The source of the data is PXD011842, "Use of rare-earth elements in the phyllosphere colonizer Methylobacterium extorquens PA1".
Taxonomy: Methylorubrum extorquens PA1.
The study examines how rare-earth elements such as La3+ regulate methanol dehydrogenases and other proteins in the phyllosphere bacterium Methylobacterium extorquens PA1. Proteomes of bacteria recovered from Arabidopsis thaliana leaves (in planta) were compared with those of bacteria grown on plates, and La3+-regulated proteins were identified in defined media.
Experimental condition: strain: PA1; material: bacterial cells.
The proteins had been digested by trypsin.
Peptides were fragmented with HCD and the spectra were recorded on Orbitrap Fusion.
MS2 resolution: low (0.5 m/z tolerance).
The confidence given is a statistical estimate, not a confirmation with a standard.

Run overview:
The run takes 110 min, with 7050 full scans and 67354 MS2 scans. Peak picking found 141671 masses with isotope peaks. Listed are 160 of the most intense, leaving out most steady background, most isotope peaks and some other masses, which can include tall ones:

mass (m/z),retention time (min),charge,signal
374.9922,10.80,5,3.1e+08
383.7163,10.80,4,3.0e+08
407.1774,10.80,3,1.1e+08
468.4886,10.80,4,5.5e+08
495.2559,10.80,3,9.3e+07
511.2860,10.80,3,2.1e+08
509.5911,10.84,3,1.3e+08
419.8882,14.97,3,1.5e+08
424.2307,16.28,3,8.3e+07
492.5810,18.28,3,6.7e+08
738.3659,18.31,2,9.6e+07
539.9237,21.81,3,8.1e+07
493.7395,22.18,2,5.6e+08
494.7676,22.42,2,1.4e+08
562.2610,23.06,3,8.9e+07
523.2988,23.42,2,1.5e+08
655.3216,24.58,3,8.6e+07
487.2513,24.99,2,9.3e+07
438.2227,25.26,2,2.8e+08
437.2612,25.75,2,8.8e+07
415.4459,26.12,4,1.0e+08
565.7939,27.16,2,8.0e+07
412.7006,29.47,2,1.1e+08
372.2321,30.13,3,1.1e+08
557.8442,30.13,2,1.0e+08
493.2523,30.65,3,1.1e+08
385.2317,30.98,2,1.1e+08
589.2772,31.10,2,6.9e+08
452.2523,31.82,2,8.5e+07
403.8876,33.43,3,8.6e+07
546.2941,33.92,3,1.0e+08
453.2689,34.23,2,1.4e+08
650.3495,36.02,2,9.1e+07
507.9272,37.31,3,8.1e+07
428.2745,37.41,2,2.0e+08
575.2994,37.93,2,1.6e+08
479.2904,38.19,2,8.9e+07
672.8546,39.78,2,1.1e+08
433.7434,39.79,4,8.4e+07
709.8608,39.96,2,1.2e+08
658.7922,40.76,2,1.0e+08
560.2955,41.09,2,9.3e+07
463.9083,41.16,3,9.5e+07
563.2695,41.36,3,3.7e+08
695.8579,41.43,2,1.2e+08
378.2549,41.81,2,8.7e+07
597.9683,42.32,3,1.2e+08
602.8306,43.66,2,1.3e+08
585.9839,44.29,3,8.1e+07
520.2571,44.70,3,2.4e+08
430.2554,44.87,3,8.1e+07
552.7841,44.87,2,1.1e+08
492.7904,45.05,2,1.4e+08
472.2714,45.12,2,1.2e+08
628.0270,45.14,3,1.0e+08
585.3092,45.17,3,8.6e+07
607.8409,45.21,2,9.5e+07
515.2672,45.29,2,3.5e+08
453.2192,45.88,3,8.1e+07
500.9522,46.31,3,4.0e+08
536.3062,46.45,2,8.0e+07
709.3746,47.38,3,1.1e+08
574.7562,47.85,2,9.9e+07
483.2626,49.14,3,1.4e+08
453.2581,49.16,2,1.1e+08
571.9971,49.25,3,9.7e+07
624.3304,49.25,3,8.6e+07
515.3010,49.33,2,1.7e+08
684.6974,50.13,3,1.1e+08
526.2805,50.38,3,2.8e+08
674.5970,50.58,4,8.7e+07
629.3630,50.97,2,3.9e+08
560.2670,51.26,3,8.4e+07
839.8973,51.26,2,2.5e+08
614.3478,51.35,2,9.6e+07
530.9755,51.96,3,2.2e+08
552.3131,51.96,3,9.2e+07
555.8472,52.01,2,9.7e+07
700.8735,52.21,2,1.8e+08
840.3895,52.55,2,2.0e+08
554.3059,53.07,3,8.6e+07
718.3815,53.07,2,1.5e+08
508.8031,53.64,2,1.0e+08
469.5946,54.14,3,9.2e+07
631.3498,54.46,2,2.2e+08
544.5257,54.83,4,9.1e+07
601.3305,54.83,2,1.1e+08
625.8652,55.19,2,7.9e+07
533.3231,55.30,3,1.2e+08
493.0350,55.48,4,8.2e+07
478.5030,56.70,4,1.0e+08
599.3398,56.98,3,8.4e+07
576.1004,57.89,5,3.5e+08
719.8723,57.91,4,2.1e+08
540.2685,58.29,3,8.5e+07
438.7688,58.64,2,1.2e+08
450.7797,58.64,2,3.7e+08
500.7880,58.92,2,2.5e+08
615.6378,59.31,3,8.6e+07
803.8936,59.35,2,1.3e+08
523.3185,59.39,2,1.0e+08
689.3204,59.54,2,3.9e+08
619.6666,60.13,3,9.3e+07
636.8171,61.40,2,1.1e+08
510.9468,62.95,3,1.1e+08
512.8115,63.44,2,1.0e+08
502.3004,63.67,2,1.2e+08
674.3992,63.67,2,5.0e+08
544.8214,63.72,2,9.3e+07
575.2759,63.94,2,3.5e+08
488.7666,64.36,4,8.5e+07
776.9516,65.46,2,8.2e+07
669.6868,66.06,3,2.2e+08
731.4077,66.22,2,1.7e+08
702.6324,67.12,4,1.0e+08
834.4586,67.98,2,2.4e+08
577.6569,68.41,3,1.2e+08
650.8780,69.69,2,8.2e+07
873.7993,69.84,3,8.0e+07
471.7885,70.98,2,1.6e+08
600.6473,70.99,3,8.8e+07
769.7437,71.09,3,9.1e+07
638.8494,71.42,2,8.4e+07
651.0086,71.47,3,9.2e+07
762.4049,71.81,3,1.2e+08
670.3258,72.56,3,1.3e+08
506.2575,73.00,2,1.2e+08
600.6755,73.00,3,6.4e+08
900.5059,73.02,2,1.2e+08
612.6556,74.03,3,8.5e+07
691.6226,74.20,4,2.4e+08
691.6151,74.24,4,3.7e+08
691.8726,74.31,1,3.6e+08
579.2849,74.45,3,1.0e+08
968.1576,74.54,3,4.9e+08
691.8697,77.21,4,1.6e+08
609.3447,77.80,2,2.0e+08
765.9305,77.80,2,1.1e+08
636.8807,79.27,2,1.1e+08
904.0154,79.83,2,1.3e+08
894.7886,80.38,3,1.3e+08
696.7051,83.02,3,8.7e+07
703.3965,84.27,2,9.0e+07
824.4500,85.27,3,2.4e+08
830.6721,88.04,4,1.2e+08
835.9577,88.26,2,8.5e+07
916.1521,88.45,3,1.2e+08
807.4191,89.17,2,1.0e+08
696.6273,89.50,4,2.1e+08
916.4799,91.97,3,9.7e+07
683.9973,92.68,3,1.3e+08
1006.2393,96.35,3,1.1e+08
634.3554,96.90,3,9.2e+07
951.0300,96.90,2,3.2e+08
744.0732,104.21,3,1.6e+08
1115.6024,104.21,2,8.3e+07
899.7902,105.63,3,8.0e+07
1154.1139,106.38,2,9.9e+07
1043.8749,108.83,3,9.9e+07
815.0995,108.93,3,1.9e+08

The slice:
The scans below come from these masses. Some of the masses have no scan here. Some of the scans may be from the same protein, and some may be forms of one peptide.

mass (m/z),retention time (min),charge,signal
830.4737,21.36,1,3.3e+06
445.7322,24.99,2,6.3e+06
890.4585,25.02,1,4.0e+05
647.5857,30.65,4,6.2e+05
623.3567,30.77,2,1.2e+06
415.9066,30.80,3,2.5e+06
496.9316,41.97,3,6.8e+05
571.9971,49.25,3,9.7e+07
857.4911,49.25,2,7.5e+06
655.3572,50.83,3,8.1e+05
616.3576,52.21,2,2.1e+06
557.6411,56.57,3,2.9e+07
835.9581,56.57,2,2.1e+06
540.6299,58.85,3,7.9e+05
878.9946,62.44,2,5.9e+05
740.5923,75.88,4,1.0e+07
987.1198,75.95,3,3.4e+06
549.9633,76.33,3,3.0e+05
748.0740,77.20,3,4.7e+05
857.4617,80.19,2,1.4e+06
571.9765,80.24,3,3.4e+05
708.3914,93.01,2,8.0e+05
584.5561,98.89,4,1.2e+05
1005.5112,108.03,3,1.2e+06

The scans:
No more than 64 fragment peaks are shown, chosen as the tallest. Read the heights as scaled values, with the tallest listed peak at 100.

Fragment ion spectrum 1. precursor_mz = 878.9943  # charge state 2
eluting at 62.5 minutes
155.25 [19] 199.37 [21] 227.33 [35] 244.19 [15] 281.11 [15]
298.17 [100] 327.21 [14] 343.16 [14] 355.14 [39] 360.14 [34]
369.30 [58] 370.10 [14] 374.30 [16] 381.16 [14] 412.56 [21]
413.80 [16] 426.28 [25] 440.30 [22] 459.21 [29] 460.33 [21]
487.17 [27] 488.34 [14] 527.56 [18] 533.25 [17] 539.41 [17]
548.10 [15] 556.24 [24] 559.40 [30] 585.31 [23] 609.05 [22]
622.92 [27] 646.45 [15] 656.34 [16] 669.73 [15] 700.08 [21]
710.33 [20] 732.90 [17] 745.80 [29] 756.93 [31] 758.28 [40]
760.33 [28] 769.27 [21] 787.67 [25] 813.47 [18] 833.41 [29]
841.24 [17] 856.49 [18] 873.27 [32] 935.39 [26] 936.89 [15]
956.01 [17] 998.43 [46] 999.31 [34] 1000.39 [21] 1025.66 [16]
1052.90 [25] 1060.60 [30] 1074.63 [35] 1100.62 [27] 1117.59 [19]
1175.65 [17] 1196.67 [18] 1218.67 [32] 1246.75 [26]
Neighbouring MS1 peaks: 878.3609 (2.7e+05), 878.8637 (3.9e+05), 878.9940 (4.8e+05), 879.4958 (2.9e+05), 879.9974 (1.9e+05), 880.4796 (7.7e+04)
Identified fragments: no assignments
Interpretation: not identified

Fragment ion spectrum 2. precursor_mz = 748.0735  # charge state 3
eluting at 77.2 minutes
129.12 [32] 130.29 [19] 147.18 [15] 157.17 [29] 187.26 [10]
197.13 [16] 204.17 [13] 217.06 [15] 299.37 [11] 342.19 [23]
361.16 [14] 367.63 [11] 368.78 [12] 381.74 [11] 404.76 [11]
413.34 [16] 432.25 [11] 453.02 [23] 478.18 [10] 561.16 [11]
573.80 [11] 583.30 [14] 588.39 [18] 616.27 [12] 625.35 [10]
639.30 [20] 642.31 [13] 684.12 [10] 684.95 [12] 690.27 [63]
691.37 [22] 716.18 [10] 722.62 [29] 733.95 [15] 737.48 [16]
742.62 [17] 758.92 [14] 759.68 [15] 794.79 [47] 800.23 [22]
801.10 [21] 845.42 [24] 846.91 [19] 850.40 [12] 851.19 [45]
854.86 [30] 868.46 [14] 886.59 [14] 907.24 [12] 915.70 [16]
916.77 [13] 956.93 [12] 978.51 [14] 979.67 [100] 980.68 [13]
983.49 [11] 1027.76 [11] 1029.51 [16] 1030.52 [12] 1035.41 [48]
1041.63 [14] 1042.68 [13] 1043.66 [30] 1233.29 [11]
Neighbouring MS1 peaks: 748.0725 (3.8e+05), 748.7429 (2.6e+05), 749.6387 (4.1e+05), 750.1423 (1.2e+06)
Identified fragments: y18 2+ at 979.67, y19-H2O 3+ at 690.27, y14 2+ at 794.79, y15 2+ at 851.19, a1 or y1-H2O at 129.12, y19 2+ at 1043.66, b1 at 157.17, b3 at 342.19, b4 at 413.34, y16 2+ at 915.70, y1 at 147.18, y3 at 361.16, y13 2+ at 758.92
Interpretation: (carb)-LQGAEIAMINKVPMRADTLK
Conf.: 0.90
From: Glycerate dehydrogenase (hprA, A0A1S1P8W2, Methylorubrum extorquens)

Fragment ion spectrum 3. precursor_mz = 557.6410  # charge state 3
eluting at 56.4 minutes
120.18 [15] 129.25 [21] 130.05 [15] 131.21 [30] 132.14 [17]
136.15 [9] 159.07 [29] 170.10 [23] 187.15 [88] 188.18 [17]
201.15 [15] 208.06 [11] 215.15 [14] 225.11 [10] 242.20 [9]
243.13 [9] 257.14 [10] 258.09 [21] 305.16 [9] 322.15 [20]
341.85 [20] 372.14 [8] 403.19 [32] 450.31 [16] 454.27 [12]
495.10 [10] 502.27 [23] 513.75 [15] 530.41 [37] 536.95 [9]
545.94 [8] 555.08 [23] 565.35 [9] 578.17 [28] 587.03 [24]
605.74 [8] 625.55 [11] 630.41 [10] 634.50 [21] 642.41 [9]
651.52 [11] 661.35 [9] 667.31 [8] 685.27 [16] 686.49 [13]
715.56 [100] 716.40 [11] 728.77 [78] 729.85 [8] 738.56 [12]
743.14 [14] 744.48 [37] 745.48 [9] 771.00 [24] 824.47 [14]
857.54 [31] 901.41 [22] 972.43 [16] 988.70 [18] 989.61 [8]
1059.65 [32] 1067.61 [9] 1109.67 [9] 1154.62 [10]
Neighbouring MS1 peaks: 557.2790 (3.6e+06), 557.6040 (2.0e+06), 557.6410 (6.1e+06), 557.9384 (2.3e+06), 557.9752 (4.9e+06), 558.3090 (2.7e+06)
Identified fragments: y13 2+ at 715.56, y9 2+ at 530.41, y6 at 744.48, y3 at 403.19, y9 at 1059.65, y7 at 857.54, y10 2+ at 587.03, y4 at 502.27, y8 at 988.70, y11 2+ at 651.52, y5 at 630.41, y8 2+ at 495.10, y6 iso1 at 745.48, b2 at 242.20, y8 iso1 at 989.61
Interpretation: LQGAEIAMINKVPMR
Conf.: 0.99
From: Glycerate dehydrogenase (hprA, A0A1S1P8W2, Methylorubrum extorquens)

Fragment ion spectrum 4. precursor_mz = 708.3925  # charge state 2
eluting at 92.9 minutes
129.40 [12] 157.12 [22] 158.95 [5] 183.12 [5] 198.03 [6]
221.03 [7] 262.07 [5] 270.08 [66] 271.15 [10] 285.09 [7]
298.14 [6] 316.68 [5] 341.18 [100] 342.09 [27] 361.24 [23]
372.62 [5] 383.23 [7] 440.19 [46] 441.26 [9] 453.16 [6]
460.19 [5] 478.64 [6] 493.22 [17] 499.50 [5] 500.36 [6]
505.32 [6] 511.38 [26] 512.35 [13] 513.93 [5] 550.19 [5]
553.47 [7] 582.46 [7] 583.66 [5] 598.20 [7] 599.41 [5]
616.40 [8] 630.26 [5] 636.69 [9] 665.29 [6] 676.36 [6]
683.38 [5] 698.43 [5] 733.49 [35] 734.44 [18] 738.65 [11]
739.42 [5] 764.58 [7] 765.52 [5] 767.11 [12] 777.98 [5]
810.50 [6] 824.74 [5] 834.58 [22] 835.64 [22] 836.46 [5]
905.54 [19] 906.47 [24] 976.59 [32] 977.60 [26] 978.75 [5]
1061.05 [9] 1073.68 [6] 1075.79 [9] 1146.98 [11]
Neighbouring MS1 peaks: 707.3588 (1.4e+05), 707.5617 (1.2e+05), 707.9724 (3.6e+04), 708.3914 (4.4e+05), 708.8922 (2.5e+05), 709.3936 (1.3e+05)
Identified fragments: b3 at 341.18, b2 at 270.08, b4 at 440.19, y7 at 733.49, y10 at 976.59, b5 at 511.38, y3 at 361.24, y8 at 834.58, b1 at 157.12, y9 at 905.54, y7 iso1 at 734.44, b5-H2O at 493.22, a1 or y1-H2O at 129.40, b4 iso1 at 441.26, y11 at 1075.79, b6 at 582.46, y6 at 676.36, y4 at 460.19, b7 at 683.38, y2 at 262.07
Interpretation: (carb)-LIAVAATGTDVVDK
Conf.: 0.90
From: Glycerate dehydrogenase (hprA, A0A1S1P8W2, Methylorubrum extorquens)

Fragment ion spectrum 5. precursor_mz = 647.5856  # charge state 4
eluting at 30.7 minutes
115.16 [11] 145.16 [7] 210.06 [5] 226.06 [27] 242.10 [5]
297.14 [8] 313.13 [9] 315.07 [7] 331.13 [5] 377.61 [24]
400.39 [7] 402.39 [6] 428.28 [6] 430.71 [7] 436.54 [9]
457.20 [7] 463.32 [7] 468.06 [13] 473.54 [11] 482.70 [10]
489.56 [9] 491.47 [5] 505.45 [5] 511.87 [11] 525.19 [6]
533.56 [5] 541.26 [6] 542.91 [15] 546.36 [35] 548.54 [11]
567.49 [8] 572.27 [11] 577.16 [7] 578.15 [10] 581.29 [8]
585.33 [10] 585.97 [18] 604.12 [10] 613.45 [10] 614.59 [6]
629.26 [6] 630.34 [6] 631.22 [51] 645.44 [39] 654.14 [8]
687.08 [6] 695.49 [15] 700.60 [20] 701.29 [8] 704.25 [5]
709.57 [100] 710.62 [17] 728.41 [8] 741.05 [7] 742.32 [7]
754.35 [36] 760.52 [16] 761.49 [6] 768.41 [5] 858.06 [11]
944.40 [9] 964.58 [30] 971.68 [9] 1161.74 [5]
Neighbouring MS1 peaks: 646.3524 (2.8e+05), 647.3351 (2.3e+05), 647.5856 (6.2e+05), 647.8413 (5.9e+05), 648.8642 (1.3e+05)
Identified fragments: no assignments
Interpretation: none found

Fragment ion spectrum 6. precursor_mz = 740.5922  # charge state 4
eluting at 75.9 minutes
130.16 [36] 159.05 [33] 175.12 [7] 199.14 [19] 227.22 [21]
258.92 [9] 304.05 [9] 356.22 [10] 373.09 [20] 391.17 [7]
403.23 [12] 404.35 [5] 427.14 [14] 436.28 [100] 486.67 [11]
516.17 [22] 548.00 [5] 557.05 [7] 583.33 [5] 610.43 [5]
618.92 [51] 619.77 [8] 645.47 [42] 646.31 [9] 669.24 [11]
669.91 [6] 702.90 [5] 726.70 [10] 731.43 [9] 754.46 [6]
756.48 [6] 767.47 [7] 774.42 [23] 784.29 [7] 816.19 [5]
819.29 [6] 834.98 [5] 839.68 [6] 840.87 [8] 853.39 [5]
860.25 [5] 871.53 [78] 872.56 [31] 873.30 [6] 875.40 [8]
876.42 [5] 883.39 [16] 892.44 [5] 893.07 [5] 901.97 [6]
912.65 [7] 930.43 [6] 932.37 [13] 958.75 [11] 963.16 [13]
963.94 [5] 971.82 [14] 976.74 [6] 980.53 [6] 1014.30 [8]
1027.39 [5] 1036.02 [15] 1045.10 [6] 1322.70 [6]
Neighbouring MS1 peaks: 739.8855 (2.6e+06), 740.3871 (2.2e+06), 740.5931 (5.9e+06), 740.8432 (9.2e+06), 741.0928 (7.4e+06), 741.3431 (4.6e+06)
Identified fragments: y7 2+ at 436.28, y7 at 871.53, y5 at 645.47, imm(W) at 159.05, y7 iso1 at 872.56, y6 at 774.42, y4 at 516.17, b3-H2O at 373.09, b7-H2O at 883.39, b16-H2O 2+ at 1036.02, y3 at 403.23, y8 2+ at 486.67, y2 at 304.05, y5 iso1 at 646.31, y4 2+ or b2-H2O at 258.92, y14-H2O 2+ at 875.40, b3 at 391.17, y1 at 175.12, b6-H2O at 754.46, y6-H2O at 756.48, b16 2+ at 1045.10, b14-H2O 2+ at 892.44
Interpretation: EFNFPHEYKEYESTWTPEEIVER
Conf.: 0.90
From: Glycerate dehydrogenase (hprA, A0A1S1P8W2, Methylorubrum extorquens)

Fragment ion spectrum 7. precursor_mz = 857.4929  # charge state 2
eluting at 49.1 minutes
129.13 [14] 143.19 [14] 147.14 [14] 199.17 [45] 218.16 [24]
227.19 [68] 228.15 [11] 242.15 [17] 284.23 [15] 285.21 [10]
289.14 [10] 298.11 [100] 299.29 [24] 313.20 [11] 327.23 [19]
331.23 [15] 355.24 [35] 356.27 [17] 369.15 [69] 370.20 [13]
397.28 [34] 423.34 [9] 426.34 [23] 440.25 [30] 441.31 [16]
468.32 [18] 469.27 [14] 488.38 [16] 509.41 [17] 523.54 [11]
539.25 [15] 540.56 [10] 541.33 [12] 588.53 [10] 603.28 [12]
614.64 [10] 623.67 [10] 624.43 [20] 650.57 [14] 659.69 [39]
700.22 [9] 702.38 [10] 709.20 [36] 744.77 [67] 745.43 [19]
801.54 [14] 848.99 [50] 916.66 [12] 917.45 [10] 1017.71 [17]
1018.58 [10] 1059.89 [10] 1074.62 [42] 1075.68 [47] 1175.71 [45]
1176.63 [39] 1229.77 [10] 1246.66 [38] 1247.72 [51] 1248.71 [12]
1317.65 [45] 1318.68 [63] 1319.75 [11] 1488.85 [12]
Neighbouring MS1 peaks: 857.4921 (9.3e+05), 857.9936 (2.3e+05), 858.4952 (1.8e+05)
Identified fragments: b3 at 298.11, b2 at 227.19, y16 2+ at 744.77, a2 at 199.17, y14 at 1317.65, y12 at 1175.71, y11 at 1074.62, y14 2+ at 659.69, y12 iso1 at 1176.63, y13 at 1246.66, y15 2+ at 709.20, b4 at 397.28, a5 at 440.25, y2 at 218.16, b5 at 468.32, y10 2+ at 509.41, y5 at 488.38, b6 at 539.25, y1 at 147.14, y1-H2O at 129.13, y8 at 801.54, y9 at 916.66, y6 at 603.28, y7 at 702.38, y12 2+ at 588.53, y3 at 289.14
Interpretation: LIAVAATGTDVVDKAAAK
Conf.: 0.99
From: Glycerate dehydrogenase (hprA, A0A1S1P8W2, Methylorubrum extorquens)

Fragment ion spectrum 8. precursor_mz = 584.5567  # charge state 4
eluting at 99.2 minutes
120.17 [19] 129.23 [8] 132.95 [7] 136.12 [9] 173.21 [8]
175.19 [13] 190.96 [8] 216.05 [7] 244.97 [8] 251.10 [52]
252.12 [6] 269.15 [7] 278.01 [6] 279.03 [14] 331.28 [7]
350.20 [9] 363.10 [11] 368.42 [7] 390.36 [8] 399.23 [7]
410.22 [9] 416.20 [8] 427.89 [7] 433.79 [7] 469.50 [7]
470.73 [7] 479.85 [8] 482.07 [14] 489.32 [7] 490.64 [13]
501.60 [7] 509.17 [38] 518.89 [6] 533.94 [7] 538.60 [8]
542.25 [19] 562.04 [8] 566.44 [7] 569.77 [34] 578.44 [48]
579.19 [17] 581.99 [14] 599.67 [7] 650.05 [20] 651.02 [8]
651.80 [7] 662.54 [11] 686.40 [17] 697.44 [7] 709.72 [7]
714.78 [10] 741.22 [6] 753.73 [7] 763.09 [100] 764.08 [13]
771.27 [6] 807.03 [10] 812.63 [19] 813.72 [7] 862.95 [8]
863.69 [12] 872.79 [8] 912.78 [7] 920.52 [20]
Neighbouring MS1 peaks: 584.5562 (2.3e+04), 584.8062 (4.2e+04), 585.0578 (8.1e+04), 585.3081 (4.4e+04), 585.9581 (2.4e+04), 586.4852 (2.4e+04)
Identified fragments: y13 2+ at 763.09, a2 at 251.10, y13 3+ at 509.17, y11 2+ at 650.05, y14 3+ at 542.25, imm(F) at 120.17, y14 2+ at 812.63, b2 at 279.03, y1 at 175.19, y5 at 662.54, y12 2+ at 714.78, b3 at 350.20, imm(Y) at 136.12, y15 2+ at 862.95, y2 at 331.28
Interpretation: N(deam)YAFNTVPEHVVGLMFALRR
Conf.: 0.60
Runners-up: NYAFN(deam)TVPEHVVGLMFALRR (0.30)
The peaks do not settle the modification site.
From: Glycerate dehydrogenase (hprA, A0A1S1P8W2, Methylorubrum extorquens)

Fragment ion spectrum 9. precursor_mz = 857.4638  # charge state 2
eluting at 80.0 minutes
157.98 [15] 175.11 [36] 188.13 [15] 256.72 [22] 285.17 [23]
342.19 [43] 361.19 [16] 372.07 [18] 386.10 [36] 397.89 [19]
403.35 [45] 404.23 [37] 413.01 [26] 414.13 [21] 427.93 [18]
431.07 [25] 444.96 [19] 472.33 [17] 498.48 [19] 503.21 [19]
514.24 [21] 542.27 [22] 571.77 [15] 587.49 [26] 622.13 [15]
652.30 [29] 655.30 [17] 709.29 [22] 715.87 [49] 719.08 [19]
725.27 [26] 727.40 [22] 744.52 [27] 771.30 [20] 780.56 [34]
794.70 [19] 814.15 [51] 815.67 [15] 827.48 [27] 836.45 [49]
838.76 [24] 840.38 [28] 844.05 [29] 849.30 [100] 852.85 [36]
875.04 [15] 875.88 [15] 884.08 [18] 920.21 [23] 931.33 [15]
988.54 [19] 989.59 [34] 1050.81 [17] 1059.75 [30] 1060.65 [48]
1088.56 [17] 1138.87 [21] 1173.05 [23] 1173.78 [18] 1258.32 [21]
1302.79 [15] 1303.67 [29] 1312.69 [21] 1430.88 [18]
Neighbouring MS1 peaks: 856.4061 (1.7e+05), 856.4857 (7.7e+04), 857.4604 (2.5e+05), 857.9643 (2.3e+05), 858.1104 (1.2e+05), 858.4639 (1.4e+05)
Compared with scan 3, this peptide measures about 43.01 Da heavier. Shared peaks include scan 3's y3, y6, y8, y9 and y13 2+. Moved by the same mass: scan 3's b2 to 285.17.
Identified fragments: y13 2+ at 715.87, y3 at 403.35, b3 at 342.19, y1 at 175.11, y9 at 1059.75, b8-NH3 or y7-NH3 at 840.38, y6 at 744.52, b4 at 413.01, b2 at 285.17, b5 at 542.27, y6-NH3 at 727.40, b7-NH3 at 709.29, a5 at 514.24, y8 at 988.54, b6 at 655.30
Interpretation: (carb)-LQGAEIAMINKVPMR
Conf.: 0.85
Runners-up: something unlisted (0.15)
From: Glycerate dehydrogenase (hprA, A0A1S1P8W2, Methylorubrum extorquens)

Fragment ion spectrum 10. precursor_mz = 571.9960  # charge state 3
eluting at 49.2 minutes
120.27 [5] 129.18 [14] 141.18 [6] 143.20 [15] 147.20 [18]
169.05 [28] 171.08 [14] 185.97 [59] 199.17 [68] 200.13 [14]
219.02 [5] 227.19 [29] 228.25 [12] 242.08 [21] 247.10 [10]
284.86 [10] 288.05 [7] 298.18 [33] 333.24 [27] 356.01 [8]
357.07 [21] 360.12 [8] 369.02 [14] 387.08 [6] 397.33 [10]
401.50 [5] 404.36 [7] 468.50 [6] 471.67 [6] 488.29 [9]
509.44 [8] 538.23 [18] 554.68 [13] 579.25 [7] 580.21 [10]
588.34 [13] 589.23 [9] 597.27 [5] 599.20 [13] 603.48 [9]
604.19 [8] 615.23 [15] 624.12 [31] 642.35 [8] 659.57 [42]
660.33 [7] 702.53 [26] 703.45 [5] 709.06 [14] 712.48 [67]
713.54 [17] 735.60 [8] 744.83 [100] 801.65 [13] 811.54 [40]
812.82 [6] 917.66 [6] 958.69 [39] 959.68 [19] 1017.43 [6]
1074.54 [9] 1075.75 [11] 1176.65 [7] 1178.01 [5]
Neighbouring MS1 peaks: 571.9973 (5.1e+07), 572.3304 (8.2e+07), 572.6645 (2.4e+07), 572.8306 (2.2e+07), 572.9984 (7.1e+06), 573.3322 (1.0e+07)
The same neutral mass as scan 7, in a different charge state and at about the same time. Shared peaks include that scan's y7, y8, y10 2+, y11, y12 2+, y14 2+, y15 2+ and y16 2+.
Identified fragments: y16 2+ at 744.83, a2 at 199.17, y14 2+ at 659.57, b3 at 298.18, y13 2+ at 624.12, b2 at 227.19, y7 at 702.53, y1 at 147.20, y11 2+ at 538.23, y15 2+ at 709.06, y1-H2O at 129.18, y12 2+ at 588.34, y8 at 801.65, b4 at 397.33, y11 at 1074.54, y5 at 488.29, y6 at 603.48, y10 2+ at 509.44, y4 at 360.12, y16-H2O 2+ at 735.60, b5 at 468.50, y10 at 1017.43, y7 iso1 at 703.45, y8 2+ at 401.50
Interpretation: LIAVAATGTDVVDKAAAK
Conf.: 0.99
From: Glycerate dehydrogenase (hprA, A0A1S1P8W2, Methylorubrum extorquens)

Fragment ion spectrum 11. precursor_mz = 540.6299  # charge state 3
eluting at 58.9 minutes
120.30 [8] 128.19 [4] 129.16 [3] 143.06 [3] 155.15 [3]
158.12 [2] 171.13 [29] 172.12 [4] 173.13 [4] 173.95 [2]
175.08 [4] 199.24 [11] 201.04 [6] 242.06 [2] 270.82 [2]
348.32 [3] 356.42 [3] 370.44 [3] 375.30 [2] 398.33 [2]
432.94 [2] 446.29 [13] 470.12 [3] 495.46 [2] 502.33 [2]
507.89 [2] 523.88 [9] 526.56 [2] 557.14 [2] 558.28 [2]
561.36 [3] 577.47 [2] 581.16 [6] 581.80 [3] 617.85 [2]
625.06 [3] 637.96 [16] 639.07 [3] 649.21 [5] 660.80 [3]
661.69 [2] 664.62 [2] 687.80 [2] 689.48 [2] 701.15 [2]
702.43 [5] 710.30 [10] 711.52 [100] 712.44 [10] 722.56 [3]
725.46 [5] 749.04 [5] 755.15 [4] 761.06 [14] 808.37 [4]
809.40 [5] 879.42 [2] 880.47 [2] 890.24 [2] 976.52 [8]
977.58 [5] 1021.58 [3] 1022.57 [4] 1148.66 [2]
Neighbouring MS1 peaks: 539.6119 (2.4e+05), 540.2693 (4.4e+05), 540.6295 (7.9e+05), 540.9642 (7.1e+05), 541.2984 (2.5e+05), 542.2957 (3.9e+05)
Identified fragments: y12 2+ at 711.52, a2 at 171.13, y11 2+ at 637.96, y13 2+ at 761.06, y4 at 446.29, b2 at 199.24, y9 2+ at 523.88, y1 at 175.08, y5 at 561.36, y3 at 375.30, y1-NH3 at 158.12
Interpretation: VVFLDRESLDATVR
Conf.: 0.99
From: Glycerate dehydrogenase (hprA, A0A1S1P8W2, Methylorubrum extorquens)

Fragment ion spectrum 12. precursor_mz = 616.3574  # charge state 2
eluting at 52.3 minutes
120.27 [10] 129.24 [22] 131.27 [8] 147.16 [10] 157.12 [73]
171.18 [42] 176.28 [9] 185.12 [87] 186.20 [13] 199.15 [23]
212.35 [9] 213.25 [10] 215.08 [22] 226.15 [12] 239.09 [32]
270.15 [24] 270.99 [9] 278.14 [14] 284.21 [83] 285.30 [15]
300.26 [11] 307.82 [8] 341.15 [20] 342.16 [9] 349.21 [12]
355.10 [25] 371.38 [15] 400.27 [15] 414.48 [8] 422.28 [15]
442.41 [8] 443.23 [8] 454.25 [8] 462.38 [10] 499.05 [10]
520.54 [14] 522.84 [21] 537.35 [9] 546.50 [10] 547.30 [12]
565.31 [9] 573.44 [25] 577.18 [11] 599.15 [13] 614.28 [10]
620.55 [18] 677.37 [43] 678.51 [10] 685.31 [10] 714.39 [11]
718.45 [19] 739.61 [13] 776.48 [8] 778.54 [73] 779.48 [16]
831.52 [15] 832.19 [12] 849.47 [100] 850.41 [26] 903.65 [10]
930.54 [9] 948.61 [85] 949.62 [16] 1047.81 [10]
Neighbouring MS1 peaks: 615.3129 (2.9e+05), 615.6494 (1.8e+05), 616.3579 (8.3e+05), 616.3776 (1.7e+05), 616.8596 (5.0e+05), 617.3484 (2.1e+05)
Identified fragments: y9 at 849.47, b2 at 185.12, y10 at 948.61, b3 at 284.21, a2 at 157.12, y8 at 778.54, y7 at 677.37, y9 iso1 at 850.41, y8 iso1 at 779.48, y10 iso1 at 949.62, y2 at 278.14, y3 at 349.21, y1 at 147.16, y7 iso1 at 678.51, y4 at 462.38, b6-H2O at 537.35, y10-H2O at 930.54, b5 at 454.25
Interpretation: IAVVATGGTIAMK
Conf.: 0.99
From: Asparaginase (KEC54_24210, A0AAX3WD34, Methylorubrum extorquens)

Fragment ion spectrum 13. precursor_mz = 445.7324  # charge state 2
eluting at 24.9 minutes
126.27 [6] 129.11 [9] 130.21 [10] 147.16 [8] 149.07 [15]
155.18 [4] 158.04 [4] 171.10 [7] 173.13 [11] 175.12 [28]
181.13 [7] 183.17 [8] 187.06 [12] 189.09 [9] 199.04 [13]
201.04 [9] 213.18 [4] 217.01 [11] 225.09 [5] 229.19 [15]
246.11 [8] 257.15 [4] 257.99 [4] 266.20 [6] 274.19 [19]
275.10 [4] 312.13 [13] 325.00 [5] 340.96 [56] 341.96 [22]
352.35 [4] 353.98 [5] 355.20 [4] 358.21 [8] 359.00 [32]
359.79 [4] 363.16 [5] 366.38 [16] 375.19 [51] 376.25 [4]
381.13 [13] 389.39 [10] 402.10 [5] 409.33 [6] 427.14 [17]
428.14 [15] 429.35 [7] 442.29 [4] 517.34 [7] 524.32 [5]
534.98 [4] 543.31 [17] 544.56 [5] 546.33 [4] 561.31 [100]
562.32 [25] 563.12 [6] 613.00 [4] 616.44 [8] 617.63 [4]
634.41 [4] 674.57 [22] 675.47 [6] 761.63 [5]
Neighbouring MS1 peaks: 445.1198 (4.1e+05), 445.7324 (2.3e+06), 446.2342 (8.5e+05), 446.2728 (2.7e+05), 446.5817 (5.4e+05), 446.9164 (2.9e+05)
Against scan 11, the neutral mass is about 729.42 Da lighter. Recurring here: that scan's y1, y3 and y5.
Identified fragments: y5 at 561.31, y3 at 375.19, y1 at 175.12, y5 iso1 at 562.32, y2 at 274.19, b4-H2O at 427.14, y5-H2O at 543.31, b2-H2O at 199.04, y7 2+ at 381.13, b3-H2O at 312.13, b2 at 217.01, a2 at 189.09, y3-NH3 at 358.21, y3 iso1 at 376.25, y2-NH3 at 257.15
Interpretation: ESLDATVR
Conf.: 0.99
From: Glycerate dehydrogenase (hprA, A0A1S1P8W2, Methylorubrum extorquens)

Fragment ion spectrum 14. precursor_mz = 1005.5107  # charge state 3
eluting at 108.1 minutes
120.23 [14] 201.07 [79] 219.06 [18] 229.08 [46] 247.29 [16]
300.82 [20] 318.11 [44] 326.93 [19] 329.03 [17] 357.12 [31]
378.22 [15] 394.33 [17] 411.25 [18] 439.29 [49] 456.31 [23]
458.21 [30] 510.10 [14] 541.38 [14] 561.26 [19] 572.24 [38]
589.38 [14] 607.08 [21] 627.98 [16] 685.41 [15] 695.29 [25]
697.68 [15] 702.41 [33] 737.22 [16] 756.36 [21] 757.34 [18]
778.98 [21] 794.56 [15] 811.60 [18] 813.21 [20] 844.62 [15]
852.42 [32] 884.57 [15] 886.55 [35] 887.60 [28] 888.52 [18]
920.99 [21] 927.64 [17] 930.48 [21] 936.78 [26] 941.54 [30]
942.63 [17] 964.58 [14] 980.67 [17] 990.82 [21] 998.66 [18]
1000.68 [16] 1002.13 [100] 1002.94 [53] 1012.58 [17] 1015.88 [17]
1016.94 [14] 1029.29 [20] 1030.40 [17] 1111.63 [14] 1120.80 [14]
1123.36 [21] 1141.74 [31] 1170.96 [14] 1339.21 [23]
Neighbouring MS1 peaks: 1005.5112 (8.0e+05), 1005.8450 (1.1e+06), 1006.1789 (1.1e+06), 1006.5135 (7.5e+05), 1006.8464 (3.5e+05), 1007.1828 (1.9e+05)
Identified fragments: b18 2+ at 1002.13, b2 at 201.07, y3 at 318.11, b5-NH3 at 572.24, b6 at 702.41, b4-H2O at 458.21, y9 at 941.54, y7 at 756.36, b14 2+ at 778.98, a5 at 561.26, y2 at 219.06, y9 iso1 at 942.63, y10 at 1012.58, y8 at 884.57, y11 at 1111.63, b5 at 589.38
Interpretation: EAM(ox)QILADQLVDNVEAFVAGKPQNVVEA
Conf.: 0.90
From: Glycerate dehydrogenase (hprA, A0A1S1P8W2, Methylorubrum extorquens)

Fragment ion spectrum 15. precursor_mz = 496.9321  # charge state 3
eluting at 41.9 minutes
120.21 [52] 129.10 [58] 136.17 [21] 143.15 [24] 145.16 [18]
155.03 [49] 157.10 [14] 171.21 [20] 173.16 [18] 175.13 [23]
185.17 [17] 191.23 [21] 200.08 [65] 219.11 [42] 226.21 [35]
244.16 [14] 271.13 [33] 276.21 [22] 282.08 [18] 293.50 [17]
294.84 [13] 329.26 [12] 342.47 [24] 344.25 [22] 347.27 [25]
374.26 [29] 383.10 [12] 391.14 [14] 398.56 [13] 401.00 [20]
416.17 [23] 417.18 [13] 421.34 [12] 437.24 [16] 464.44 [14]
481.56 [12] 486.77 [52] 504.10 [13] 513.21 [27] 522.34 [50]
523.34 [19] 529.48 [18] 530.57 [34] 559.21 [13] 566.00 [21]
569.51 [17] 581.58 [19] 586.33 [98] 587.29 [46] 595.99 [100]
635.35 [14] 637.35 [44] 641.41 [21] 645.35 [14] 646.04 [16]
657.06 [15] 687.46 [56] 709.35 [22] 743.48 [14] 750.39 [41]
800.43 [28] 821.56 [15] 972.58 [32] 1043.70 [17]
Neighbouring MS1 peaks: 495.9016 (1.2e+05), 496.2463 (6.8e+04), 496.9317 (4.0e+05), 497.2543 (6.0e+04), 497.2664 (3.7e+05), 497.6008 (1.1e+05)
Identified fragments: y11 2+ at 595.99, y5 at 586.33, b3 at 200.08, b2 at 129.10, y6 at 687.46, y9 2+ at 486.77, imm(F) at 120.21, y10 2+ at 522.34, y5 iso1 at 587.29, y9 at 972.58, y3 at 374.26, y7 at 800.43, y1 at 175.13, y14 2+ at 709.35, y6 2+ at 344.25, y7 2+ at 401.00, y10 at 1043.70, y12 2+ at 645.35, y1-H2O at 157.10
Interpretation: AGAVFAGDLTPDKAR
Conf.: 0.99
From: Asparaginase (KEC54_24210, A0AAX3WD34, Methylorubrum extorquens)

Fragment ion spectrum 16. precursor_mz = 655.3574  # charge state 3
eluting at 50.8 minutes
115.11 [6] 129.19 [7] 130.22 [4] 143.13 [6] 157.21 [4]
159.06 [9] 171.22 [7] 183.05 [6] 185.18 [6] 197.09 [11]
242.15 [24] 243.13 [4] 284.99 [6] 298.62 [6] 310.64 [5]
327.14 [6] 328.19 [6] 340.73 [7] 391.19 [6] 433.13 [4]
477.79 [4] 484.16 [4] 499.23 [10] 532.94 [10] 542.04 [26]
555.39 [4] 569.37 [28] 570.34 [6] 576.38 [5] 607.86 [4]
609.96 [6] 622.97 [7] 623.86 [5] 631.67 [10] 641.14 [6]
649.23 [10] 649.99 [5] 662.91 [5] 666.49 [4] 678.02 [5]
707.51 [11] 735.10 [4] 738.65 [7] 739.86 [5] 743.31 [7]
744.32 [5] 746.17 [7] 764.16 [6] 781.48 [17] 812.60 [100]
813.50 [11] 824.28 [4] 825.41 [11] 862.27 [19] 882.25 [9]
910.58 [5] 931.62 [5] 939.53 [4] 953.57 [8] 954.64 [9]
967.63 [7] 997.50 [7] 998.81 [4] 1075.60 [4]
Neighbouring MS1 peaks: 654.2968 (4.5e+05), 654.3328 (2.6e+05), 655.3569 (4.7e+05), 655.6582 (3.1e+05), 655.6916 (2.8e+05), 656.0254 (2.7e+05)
Identified fragments: no assignments
Interpretation: no peptide assigned

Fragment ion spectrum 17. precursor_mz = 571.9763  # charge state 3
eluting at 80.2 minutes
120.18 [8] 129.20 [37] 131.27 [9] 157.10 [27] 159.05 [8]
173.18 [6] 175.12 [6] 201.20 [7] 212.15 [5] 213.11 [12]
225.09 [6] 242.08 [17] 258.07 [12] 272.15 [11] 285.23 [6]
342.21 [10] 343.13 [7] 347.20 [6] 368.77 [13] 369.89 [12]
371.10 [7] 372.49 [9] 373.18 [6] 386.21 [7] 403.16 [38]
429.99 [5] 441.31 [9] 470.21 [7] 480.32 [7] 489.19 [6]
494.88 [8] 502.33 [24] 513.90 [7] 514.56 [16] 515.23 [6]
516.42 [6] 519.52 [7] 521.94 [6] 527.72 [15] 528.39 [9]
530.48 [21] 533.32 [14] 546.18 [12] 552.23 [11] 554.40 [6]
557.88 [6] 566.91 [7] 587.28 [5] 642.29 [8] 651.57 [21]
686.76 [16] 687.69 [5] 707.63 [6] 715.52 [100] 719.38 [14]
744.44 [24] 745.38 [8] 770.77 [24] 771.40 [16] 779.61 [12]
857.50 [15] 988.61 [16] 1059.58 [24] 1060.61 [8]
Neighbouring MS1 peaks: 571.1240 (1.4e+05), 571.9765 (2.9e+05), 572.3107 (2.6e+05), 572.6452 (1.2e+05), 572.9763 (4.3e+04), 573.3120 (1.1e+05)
The same neutral mass as scan 9, at another charge and at about the same time. Shared peaks include scan 9's b2, b3, y1, y3, y6, y8, y9 and y13 2+.
Identified fragments: y13 2+ at 715.52, y3 at 403.16, a1 at 129.20, b1 at 157.10, y6 at 744.44, y4 at 502.33, y9 at 1059.58, y9 2+ at 530.48, y11 2+ at 651.57, y12 2+ at 686.76, y8 at 988.61, y7 or b8 at 857.50, y14 2+ at 779.61, b3 at 342.21, y6 iso1 at 745.38, y8 2+ at 494.88, y9 iso1 at 1060.61, y3-NH3 at 386.21, b2 at 285.23, y1 at 175.12
Interpretation: (carb)-LQGAEIAMINKVPMR
Conf.: 0.90
From: Glycerate dehydrogenase (hprA, A0A1S1P8W2, Methylorubrum extorquens)

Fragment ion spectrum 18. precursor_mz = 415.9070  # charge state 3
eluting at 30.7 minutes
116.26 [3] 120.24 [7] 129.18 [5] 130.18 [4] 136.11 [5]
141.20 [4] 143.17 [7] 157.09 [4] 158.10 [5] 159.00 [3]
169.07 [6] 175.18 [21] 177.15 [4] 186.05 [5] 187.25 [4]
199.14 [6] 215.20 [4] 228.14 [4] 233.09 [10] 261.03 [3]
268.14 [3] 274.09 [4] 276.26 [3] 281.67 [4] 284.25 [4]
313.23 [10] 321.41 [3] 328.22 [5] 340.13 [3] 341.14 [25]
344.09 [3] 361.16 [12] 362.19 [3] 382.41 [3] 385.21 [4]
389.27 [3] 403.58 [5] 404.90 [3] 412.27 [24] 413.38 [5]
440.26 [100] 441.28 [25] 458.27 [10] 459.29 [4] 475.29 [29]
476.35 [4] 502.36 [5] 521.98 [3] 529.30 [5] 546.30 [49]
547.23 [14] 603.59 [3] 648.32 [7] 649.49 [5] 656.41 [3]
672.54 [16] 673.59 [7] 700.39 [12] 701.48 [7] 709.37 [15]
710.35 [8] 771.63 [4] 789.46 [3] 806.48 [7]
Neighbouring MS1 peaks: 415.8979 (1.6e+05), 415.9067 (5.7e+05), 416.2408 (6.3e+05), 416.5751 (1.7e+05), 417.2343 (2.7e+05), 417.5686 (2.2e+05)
Identified fragments: b4 at 440.26, y5 at 546.30, y4 at 475.29, b3 at 341.14, b4 iso1 at 441.28, a4 at 412.27, y1 at 175.18, y6 at 709.37, y5 iso1 at 547.23, b6 at 700.39, y3 at 361.16, a3 at 313.23, y4-NH3 at 458.27, y6 iso1 at 710.35, b6 iso1 at 701.48, y7 at 806.48, imm(Y) at 136.11, y1-NH3 at 158.10, y1-H2O at 157.09, b2 at 228.14, y4 iso1 at 476.35, y4-NH3 iso1 at 459.29, y3 iso1 at 362.19
Interpretation: RAIVPYANSVR
Conf.: 0.99
From: Glycerate dehydrogenase (hprA, A0A1S1P8W2, Methylorubrum extorquens)

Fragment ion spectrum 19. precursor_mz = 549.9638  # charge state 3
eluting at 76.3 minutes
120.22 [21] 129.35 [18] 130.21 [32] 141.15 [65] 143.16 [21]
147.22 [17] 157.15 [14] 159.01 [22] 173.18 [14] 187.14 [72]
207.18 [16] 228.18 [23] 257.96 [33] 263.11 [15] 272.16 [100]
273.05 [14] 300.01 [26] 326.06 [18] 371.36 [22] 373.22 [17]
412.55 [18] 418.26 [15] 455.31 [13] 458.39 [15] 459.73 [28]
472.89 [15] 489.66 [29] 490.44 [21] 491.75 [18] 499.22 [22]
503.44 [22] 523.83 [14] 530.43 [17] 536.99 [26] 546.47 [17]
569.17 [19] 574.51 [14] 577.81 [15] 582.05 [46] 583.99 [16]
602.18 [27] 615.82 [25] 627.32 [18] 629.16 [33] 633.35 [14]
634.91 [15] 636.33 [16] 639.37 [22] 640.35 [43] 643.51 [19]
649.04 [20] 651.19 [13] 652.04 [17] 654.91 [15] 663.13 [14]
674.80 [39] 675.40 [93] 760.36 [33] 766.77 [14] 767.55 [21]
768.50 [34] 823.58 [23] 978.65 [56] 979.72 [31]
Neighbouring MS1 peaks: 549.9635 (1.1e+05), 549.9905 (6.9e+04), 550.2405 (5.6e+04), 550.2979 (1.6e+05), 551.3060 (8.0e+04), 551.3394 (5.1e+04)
Identified fragments: a2 at 272.16, y9 at 978.65, y11 2+ at 582.05, y13 2+ at 674.80, y9 iso1 at 979.72, y2-H2O at 228.18, imm(W) at 159.01, b3 at 371.36, y12 2+ at 639.37, imm(F) at 120.22, y10 2+ at 546.47, y1 at 147.22, y5 at 636.33
Interpretation: LWADALGVDAKDFVK
Conf.: 0.99
From: Transcriptional regulator (BK022_03970, A0A1S1P8Q7, Methylorubrum extorquens)

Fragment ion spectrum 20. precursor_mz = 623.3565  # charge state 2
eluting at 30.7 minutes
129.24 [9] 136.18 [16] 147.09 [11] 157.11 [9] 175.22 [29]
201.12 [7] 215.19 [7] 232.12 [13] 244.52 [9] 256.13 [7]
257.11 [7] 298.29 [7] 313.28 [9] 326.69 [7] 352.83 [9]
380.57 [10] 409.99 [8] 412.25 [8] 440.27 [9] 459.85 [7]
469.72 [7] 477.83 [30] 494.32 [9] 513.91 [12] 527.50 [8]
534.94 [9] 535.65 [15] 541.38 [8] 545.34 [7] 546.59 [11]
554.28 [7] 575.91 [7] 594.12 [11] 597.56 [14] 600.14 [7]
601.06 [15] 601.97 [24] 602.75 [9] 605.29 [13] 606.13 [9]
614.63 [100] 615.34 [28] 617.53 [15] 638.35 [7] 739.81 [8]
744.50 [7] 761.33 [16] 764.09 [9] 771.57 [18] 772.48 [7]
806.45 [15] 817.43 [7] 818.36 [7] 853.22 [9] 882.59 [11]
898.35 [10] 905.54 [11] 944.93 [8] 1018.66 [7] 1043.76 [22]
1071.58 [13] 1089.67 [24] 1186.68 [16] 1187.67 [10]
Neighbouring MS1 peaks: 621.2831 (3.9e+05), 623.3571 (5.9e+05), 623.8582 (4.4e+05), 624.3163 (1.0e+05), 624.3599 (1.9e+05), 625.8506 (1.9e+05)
The same neutral mass as scan 18, in a different charge state and at about the same time. Shared peaks include that scan's b4, y1 and y7.
Identified fragments: parent-H2O 2+ at 614.63, y1 at 175.22, y10 at 1089.67, b7 at 771.57, imm(Y) at 136.18, y7 at 806.45, b10 at 1071.58, y8 at 905.54, a1 at 129.24, y1-H2O at 157.11, a3 at 313.28, b4 at 440.27, a4 at 412.25, y10 2+ at 545.34, b7 iso1 at 772.48, y9 at 1018.66
Interpretation: RAIVPYANSVR
Conf.: 0.99
From: Glycerate dehydrogenase (hprA, A0A1S1P8W2, Methylorubrum extorquens)

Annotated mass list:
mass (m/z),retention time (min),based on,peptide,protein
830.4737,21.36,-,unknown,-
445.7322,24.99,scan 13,ESLDATVR,hprA
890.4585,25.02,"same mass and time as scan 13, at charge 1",ESLDATVR,hprA
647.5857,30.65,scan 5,unknown,-
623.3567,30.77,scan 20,RAIVPYANSVR,hprA
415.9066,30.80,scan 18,RAIVPYANSVR,hprA
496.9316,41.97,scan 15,AGAVFAGDLTPDKAR,Asparaginase (A0AAX3WD34)
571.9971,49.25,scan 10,LIAVAATGTDVVDKAAAK,hprA
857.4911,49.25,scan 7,LIAVAATGTDVVDKAAAK,hprA
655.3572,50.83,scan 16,unknown,-
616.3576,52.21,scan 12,IAVVATGGTIAMK,Asparaginase (A0AAX3WD34)
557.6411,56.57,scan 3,LQGAEIAMINKVPMR,hprA
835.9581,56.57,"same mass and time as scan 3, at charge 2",LQGAEIAMINKVPMR,hprA
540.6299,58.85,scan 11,VVFLDRESLDATVR,hprA
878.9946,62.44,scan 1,unknown,-
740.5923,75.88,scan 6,EFNFPHEYKEYESTWTPEEIVER,hprA
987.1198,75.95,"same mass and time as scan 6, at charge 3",EFNFPHEYKEYESTWTPEEIVER,hprA
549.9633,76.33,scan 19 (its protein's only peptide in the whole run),LWADALGVDAKDFVK,Transcriptional regulator (A0A1S1P8Q7) (rests on one peptide)
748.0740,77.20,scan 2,(carb)-LQGAEIAMINKVPMRADTLK,hprA
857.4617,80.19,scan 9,(carb)-LQGAEIAMINKVPMR,hprA
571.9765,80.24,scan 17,(carb)-LQGAEIAMINKVPMR,hprA
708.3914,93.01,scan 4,(carb)-LIAVAATGTDVVDK,hprA
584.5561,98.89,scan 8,N(deam)YAFNTVPEHVVGLMFALRR (site uncertain),hprA
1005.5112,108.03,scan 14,EAM(ox)QILADQLVDNVEAFVAGKPQNVVEA,hprA

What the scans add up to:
- Scans 2, 3, 4, 6, 7, 8, 9, 10, 11, 13, 14, 17, 18 and 20: 10 peptides of Glycerate dehydrogenase (hprA, A0A1S1P8W2, Methylorubrum extorquens). These scans cover residues 5-61, 68-85, 96-125 and 287-314 of its 314 residues.
- Scans 12 and 15: 2 peptides of Asparaginase (KEC54_24210, A0AAX3WD34, Methylorubrum extorquens). These scans cover residues 31-43 and 315-329 of its 355 residues.